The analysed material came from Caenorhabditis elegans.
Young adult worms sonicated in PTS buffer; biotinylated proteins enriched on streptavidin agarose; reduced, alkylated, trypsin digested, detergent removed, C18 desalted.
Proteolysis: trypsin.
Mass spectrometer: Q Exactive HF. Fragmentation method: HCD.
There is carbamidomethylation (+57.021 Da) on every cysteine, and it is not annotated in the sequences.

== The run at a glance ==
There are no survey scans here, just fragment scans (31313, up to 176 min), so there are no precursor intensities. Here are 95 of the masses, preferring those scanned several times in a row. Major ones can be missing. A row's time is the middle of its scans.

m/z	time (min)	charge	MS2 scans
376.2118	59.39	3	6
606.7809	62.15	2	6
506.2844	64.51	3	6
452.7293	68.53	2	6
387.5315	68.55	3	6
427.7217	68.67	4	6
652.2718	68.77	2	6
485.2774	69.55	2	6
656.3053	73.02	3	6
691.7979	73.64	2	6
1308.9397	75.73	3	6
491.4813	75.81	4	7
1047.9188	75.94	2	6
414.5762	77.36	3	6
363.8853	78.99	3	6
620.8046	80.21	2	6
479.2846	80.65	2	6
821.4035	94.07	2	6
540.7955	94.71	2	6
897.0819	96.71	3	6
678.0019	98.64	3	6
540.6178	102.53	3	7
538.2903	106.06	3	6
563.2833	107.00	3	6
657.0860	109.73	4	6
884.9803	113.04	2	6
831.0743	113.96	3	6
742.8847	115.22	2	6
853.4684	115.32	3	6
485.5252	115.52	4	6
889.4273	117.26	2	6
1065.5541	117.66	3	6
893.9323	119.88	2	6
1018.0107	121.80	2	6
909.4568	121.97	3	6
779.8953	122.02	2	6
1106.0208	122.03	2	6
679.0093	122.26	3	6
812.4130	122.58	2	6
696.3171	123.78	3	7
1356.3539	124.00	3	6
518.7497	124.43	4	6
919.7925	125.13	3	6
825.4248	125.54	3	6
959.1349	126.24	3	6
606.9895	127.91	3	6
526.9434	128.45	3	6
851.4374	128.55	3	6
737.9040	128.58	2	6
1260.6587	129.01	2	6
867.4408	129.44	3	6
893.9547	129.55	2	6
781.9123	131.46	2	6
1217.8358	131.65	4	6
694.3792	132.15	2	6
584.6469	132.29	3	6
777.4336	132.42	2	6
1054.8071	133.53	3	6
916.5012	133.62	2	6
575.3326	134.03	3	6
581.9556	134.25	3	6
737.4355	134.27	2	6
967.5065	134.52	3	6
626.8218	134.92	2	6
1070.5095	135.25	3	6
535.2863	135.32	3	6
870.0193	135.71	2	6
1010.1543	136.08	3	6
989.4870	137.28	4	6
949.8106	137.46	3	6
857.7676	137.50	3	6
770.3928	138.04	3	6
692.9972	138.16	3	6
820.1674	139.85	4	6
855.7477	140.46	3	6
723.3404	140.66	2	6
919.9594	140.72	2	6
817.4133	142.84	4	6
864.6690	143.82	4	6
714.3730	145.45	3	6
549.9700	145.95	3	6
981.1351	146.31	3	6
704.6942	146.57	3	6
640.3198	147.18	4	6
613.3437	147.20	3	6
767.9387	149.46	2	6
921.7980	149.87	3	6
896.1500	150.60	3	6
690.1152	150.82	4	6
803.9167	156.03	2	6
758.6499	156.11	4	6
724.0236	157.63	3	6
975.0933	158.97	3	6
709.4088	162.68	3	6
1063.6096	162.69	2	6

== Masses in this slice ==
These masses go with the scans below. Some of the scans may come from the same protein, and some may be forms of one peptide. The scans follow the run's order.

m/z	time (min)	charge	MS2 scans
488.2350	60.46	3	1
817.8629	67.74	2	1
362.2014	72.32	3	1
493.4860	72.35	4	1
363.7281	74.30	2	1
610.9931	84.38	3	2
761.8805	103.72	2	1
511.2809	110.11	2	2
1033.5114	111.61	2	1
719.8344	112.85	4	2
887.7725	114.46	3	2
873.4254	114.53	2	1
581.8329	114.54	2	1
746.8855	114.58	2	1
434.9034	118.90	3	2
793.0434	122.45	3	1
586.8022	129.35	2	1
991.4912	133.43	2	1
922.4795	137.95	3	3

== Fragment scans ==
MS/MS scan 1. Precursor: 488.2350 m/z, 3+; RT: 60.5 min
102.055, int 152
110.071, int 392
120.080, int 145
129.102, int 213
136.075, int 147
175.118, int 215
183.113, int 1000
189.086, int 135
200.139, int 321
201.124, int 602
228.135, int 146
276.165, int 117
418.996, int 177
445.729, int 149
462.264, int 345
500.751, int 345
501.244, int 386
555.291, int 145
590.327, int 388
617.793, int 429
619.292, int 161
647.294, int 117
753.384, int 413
ID: EVSEQHYQSVTR
Confidence: 99%
Source protein: Intron-binding protein aquarius (emb-4, Q9U1Q7)
Fragment annotation: 175.118 (y1), 276.165 (y2), 462.264 (y4), 590.327 (y5), 753.384 (y6), 445.729 (y7^2), 617.793 (y10^2), 500.751 (y8-18^2), 501.244 (y8-17^2), 102.055 (a1), 201.124 (a2), 110.071 (Imm-H), 136.075 (Imm-Y)

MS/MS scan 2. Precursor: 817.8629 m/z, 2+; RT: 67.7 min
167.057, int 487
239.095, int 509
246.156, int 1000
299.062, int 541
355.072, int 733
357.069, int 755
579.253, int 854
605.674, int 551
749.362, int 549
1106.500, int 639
ID: QGASGQDGNAGLSMDAR
Confidence: 90%
Source protein: Modifier of protein aggregation 4 (moag-4, Q9BKU8)
Fragment annotation: 246.156 (y2), 579.253 (y5), 749.362 (y7), 1106.500 (y11)

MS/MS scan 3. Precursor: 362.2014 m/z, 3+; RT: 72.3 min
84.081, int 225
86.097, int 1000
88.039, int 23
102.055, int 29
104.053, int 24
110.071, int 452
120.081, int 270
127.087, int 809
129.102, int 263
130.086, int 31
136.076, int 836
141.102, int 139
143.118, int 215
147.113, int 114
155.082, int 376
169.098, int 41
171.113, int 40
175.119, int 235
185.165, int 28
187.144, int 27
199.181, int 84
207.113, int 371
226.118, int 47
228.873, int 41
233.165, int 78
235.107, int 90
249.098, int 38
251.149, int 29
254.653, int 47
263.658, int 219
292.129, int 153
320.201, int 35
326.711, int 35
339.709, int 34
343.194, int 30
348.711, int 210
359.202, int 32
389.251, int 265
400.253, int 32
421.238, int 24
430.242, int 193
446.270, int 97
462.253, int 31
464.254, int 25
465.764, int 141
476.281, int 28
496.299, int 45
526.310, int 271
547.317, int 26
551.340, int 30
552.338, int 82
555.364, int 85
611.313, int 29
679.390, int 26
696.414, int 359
ID: GPAYGLHTIR
Confidence: 99%
Source protein: 2-oxoisovalerate dehydrogenase subunit alpha, mitochondrial (bckd-1A, O45924)
Fragment annotation: 175.119 (y1), 389.251 (y3), 526.310 (y4), 263.658 (y4^2), 320.201 (y5^2), 696.414 (y6), 348.711 (y6^2), 430.242 (y7^2), 465.764 (y8^2), 343.194 (y9^3), 155.082 (b2), 226.118 (b3), 254.653 (y4-18^2), 679.390 (y6-17), 339.709 (y6-18^2), 421.238 (y7-18^2), 127.087 (a2), 141.102 (internal PA-28), 143.118 (internal GL-28), 169.098 (internal PA), 171.113 (internal GL), 207.113 (internal AY-28), 235.107 (internal AY), 251.149 (internal LH), 292.129 (internal AYG), 86.097 (Imm-L/I), 110.071 (Imm-H), 136.076 (Imm-Y)

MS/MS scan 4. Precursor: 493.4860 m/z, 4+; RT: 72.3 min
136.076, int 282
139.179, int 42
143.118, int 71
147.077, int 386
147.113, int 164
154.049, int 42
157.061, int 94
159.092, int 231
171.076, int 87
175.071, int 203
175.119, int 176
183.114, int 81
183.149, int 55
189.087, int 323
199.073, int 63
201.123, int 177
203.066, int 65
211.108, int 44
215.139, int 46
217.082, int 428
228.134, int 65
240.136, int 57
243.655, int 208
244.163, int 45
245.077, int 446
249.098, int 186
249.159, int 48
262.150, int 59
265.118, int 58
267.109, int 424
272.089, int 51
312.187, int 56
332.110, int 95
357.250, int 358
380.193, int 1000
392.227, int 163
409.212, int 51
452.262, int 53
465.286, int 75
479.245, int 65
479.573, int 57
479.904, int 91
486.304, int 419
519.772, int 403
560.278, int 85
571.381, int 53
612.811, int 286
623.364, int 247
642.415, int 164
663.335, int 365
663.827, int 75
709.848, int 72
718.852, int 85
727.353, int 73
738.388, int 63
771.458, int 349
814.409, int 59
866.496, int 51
ID: SSDEVQTWGDKDHPITR
Confidence: 99%
Source protein: 2-oxoisovalerate dehydrogenase subunit alpha, mitochondrial (bckd-1A, O45924)
Fragment annotation: 175.119 (y1), 486.304 (y4), 243.655 (y4^2), 623.364 (y5), 312.187 (y5^2), 738.388 (y6), 866.496 (y7), 519.772 (y9^2), 612.811 (y10^2), 663.335 (y11^2), 727.353 (y12^2), 175.071 (b2), 718.852 (y12-17^2), 157.061 (b2-18), 272.089 (b3-18), 147.077 (a2), 332.110 (internal SDE), 159.092 (Imm-W)
Further peaks fit a co-eluting peptide: SEEATIPIK, charge 2, m/z 494.27; its peaks: 147.113 (y1), 217.082 (b2), 357.250 (y3), 571.381 (y5), 642.415 (y6), 771.458 (y7)

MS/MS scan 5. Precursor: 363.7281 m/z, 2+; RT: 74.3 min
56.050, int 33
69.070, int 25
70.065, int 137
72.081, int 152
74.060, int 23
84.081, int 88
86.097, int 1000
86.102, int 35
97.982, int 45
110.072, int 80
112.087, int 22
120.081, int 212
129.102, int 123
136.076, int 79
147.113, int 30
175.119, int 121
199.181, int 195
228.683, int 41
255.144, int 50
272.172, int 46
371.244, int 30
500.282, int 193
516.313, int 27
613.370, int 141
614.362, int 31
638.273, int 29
ID: no confident match

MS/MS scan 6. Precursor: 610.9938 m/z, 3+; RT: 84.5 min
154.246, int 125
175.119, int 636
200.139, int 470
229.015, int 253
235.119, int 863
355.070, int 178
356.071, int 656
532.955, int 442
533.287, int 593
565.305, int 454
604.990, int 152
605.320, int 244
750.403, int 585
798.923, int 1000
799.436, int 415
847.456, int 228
ID: HPPPIVQDRPSAVFDR
Confidence: 90%
Source protein: Rho GTPase-activating protein syd-1 (syd-1, Q86NH1)
Fragment annotation: 175.119 (y1), 750.403 (y13^2), 798.923 (y14^2), 532.955 (y14^3), 847.456 (y15^2), 565.305 (y15^3), 235.119 (b2), 604.990 (prec-18^3), 605.320 (prec-17^3), 533.287 (y14^3 isotope)

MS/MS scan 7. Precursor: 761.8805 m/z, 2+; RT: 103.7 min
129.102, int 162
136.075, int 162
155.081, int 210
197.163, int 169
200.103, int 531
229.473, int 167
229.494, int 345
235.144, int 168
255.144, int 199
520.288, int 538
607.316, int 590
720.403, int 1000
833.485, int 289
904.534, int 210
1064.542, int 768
ID: GAAMQCAILSPTFR
Confidence: 99%
Source protein: Heat shock protein 110 (hsp-110, Q05036)
Fragment annotation: 520.288 (y4), 607.316 (y5), 720.403 (y6), 833.485 (y7), 904.534 (y8), 1064.542 (y9), 200.103 (b3)

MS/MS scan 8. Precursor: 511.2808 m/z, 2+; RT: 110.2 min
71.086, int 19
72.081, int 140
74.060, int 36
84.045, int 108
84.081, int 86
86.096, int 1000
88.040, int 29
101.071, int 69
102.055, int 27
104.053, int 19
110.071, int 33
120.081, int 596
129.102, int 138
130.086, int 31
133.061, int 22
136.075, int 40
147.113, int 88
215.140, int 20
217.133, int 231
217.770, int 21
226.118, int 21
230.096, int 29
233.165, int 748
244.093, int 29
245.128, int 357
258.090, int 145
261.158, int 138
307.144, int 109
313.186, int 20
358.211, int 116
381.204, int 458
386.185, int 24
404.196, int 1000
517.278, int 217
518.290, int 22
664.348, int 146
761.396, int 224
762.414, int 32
ID: FIPFIPCK
Confidence: 99%
Source protein: Heat shock protein 110 (hsp-110, Q05036)
Fragment annotation: 147.113 (y1), 307.144 (y2), 404.196 (y3), 517.278 (y4), 664.348 (y5), 761.396 (y6), 381.204 (y6^2), 261.158 (b2), 358.211 (b3), 129.102 (y1-18), 130.086 (y1-17), 386.185 (y3-18), 233.165 (a2), 217.133 (internal PF-28), 230.096 (internal PC-28), 245.128 (internal PF), 258.090 (internal PC), 84.081 (Imm-K-17), 86.096 (Imm-L/I), 120.081 (Imm-F)

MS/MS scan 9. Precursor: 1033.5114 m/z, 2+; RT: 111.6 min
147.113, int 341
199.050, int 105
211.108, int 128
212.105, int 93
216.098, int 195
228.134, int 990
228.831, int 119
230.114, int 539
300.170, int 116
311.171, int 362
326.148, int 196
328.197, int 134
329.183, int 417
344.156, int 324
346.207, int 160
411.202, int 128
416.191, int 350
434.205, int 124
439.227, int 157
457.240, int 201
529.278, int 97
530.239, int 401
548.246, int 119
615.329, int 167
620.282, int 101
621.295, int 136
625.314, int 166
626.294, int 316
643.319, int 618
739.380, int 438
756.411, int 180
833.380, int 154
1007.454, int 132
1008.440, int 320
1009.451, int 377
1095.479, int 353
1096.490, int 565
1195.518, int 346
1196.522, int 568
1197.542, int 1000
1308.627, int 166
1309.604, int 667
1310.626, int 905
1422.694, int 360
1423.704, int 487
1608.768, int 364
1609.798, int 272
ID: unknown

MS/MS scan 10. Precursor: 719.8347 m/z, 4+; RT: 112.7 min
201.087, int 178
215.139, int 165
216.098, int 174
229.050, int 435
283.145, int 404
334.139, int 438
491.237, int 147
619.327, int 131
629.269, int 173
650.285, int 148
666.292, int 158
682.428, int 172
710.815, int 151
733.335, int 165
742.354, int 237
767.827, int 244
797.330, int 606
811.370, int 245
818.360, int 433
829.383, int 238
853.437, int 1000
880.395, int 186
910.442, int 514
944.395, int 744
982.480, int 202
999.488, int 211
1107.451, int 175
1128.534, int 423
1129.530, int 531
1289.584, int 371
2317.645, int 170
ID: AYHEQLSVAEITNMCFEPHNQMVK
Confidence: 99%
Source protein: Tubulin alpha-3 chain (mec-12, P91910)
Fragment annotation: 619.327 (y5), 853.437 (y7), 982.480 (y8), 1289.584 (y10), 710.815 (y11^2), 767.827 (y12^2), 818.360 (y13^2), 629.269 (b5), 742.354 (b6), 829.383 (b7), 999.488 (b9), 1128.534 (b10), 811.370 (b7-18), 910.442 (b8-18), 491.237 (b9-18^2), 201.087 (internal AE), 215.139 (internal IT), 216.098 (internal TN), 1129.530 (b10 isotope)

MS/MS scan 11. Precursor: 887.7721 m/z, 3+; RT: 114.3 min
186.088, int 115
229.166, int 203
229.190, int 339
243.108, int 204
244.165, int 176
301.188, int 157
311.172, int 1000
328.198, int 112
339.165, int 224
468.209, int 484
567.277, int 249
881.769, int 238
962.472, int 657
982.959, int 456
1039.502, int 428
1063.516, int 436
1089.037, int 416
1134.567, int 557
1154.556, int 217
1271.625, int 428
ID: QGGIEVITNDYSLHATPACVSFGPK
Confidence: 90%
Source protein: Heat shock protein 110 (hsp-110, Q05036)
Fragment annotation: 244.165 (y2), 301.188 (y3), 962.472 (y9), 1063.516 (y10), 1134.567 (y11), 1271.625 (y12), 982.959 (y18^2), 1039.502 (y19^2), 1089.037 (y20^2), 186.088 (b2), 243.108 (b3), 339.165 (b4-17), 468.209 (b5-17), 567.277 (b6-17), 881.769 (prec-18^3)

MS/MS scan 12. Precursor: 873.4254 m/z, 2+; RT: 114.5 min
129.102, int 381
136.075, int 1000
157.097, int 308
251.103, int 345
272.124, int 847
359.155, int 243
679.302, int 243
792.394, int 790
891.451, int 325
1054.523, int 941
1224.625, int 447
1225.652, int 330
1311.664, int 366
ID: GVDYSGLYVLCGSVEK
Confidence: 99%
Source protein: Rho GTPase-activating protein syd-1 (syd-1, Q86NH1)
Fragment annotation: 679.302 (y6), 792.394 (y7), 891.451 (y8), 1054.523 (y9), 1224.625 (y11), 1311.664 (y12), 157.097 (b2), 272.124 (b3), 129.102 (a2), 251.103 (internal YS), 136.075 (Imm-Y)

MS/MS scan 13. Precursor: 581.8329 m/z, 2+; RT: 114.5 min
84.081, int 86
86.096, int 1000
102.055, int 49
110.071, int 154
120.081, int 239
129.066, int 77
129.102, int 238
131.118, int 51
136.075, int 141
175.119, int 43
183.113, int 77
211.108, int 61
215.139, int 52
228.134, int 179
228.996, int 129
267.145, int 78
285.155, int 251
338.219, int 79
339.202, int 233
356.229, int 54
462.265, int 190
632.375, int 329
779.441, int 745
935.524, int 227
ID: LNGVFGISLSR
Confidence: 99%
Source protein: Rho GTPase-activating protein syd-1 (syd-1, Q86NH1)
Fragment annotation: 175.119 (y1), 462.265 (y4), 632.375 (y6), 779.441 (y7), 935.524 (y9), 228.134 (b2), 285.155 (b3), 211.108 (b2-17), 267.145 (b3-18), 86.096 (Imm-L/I), 120.081 (Imm-F)

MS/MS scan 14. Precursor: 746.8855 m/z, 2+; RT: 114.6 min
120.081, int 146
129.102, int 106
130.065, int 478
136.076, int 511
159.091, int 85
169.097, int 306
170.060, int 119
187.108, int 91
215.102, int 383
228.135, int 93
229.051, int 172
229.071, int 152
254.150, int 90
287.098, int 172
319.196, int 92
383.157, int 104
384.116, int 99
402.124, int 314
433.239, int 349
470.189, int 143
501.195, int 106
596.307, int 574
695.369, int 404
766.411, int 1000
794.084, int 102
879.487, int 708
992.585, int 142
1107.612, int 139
ID: VDGNDLLAVYNATK
Confidence: 99%
Source protein: 2-oxoisovalerate dehydrogenase subunit alpha, mitochondrial (bckd-1A, O45924)
Fragment annotation: 319.196 (y3), 433.239 (y4), 596.307 (y5), 695.369 (y6), 766.411 (y7), 879.487 (y8), 992.585 (y9), 1107.612 (y10), 215.102 (b2), 501.195 (b5), 129.102 (y1-18), 187.108 (a2), 287.098 (internal DGN), 402.124 (internal DGND), 136.076 (Imm-Y)

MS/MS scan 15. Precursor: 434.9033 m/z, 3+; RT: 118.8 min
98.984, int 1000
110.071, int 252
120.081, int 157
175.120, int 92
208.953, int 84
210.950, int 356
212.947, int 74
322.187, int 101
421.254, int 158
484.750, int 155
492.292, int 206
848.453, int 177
ID: IGFHDLQAVFR
Confidence: 99%
Source protein: Rho GTPase-activating protein syd-1 (syd-1, Q86NH1)
Fragment annotation: 175.120 (y1), 322.187 (y2), 421.254 (y3), 492.292 (y4), 848.453 (y7), 484.750 (y8-17^2), 110.071 (Imm-H), 120.081 (Imm-F)

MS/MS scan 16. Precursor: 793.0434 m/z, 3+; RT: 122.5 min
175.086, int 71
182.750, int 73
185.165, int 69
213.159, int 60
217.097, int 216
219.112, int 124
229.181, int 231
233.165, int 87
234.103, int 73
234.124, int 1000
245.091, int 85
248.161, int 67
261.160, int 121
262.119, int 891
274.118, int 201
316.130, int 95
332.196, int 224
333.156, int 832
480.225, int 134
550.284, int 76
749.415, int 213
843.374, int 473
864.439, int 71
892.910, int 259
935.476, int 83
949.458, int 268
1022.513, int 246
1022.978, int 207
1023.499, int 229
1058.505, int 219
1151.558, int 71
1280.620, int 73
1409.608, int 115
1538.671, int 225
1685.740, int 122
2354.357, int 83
ID: NFAFIVFEEEESADKASSQTK
Confidence: 99%
Source protein: RRM domain-containing protein (sqd-1, Q4W5P0)
Fragment annotation: 248.161 (y2), 550.284 (y5), 749.415 (y7), 864.439 (y8), 935.476 (y9), 1022.513 (y10), 1151.558 (y11), 1280.620 (y12), 1538.671 (y14), 1685.740 (y15), 843.374 (y15^2), 892.910 (y16^2), 949.458 (y17^2), 1022.978 (y18^2), 1058.505 (y19^2), 262.119 (b2), 333.156 (b3), 480.225 (b4), 245.091 (b2-17), 316.130 (b3-17), 234.124 (a2), 185.165 (internal IV-28), 213.159 (internal IV), 219.112 (internal FA), 233.165 (internal FI-28), 261.160 (internal FI), 332.196 (internal AFI)

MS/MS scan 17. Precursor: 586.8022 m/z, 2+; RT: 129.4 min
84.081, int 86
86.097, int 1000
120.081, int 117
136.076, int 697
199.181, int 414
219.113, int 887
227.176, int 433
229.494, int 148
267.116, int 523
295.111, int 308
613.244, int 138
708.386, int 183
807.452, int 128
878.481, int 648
ID: YMAVCLLFR
Confidence: 90%
Source protein: Tubulin alpha-3 chain (mec-12, P91910)
Fragment annotation: 708.386 (y5), 807.452 (y6), 878.481 (y7), 295.111 (b2), 267.116 (a2), 199.181 (internal LL-28), 227.176 (internal LL), 86.097 (Imm-L/I), 120.081 (Imm-F), 136.076 (Imm-Y)

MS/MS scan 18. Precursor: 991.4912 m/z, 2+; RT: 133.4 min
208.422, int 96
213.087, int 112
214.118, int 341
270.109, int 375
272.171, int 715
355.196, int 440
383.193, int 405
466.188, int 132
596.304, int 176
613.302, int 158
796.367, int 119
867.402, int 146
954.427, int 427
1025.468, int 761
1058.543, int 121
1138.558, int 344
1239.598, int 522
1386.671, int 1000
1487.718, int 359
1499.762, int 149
ID: VNPDGIFTIASATMYEPR
Confidence: 99%
Source protein: Heat shock protein 110 (hsp-110, Q05036)
Fragment annotation: 272.171 (y2), 796.367 (y6), 867.402 (y7), 954.427 (y8), 1025.468 (y9), 1138.558 (y10), 1239.598 (y11), 1386.671 (y12), 1499.762 (y13), 214.118 (b2), 596.304 (b6), 466.188 (b5-17), 213.087 (internal PD), 270.109 (internal PDG), 383.193 (internal PDGI)

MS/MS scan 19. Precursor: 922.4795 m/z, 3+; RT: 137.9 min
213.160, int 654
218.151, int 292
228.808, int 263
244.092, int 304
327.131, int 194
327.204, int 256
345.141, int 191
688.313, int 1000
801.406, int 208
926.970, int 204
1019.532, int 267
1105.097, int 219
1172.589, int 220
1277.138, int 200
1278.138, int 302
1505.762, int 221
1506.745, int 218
ID: IVNETTAIALAYGIYKQDLPEEDAK
Confidence: 90%
Source protein: Heat shock protein 110 (hsp-110, Q05036)
Fragment annotation: 218.151 (y2), 688.313 (y6), 801.406 (y7), 1172.589 (y10), 1505.762 (y13), 926.970 (y16^2), 1277.138 (y23^2), 213.160 (b2), 327.204 (b3), 244.092 (internal NE), 327.131 (internal NET-18), 345.141 (internal NET)

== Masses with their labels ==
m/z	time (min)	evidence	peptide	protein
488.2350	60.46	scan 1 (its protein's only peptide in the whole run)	EVSEQHYQSVTR	emb-4 (rests on one peptide)
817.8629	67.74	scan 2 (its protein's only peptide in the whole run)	QGASGQDGNAGLSMDAR	moag-4 (rests on one peptide)
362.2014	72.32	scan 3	GPAYGLHTIR	bckd-1A
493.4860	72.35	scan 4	SSDEVQTWGDKDHPITR	bckd-1A
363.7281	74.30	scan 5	unknown	-
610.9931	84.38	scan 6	HPPPIVQDRPSAVFDR	syd-1
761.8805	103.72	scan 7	GAAMQCAILSPTFR	hsp-110
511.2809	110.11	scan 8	FIPFIPCK	hsp-110
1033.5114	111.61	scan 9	unknown	-
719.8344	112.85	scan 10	AYHEQLSVAEITNMCFEPHNQMVK	mec-12
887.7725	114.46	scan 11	QGGIEVITNDYSLHATPACVSFGPK	hsp-110
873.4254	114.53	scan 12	GVDYSGLYVLCGSVEK	syd-1
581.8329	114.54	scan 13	LNGVFGISLSR	syd-1
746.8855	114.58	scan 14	VDGNDLLAVYNATK	bckd-1A
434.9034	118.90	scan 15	IGFHDLQAVFR	syd-1
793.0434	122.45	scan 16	NFAFIVFEEEESADKASSQTK	sqd-1
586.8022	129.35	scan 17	YMAVCLLFR	mec-12
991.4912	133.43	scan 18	VNPDGIFTIASATMYEPR	hsp-110
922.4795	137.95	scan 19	IVNETTAIALAYGIYKQDLPEEDAK	hsp-110

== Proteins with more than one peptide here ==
- Scans 3, 4 and 14: 3 peptides of 2-oxoisovalerate dehydrogenase subunit alpha, mitochondrial (bckd-1A, O45924). These scans cover residues 272-295 and 330-346 of its 431 residues.
- Scans 6, 12, 13 and 15: 4 peptides of Rho GTPase-activating protein syd-1 (syd-1, Q86NH1). These scans cover residues 569-584, 732-742, 749-759 and 783-798 of its 987 residues.
- Scans 7, 8, 11, 18 and 19: 5 peptides of Heat shock protein 110 (hsp-110, Q05036). These scans cover residues 20-44, 83-90, 172-196, 378-391 and 486-503 of its 776 residues.
- Scans 10 and 17: 2 peptides of Tubulin alpha-3 chain (mec-12, P91910). These scans cover residues 281-304 and 312-320 of its 450 residues.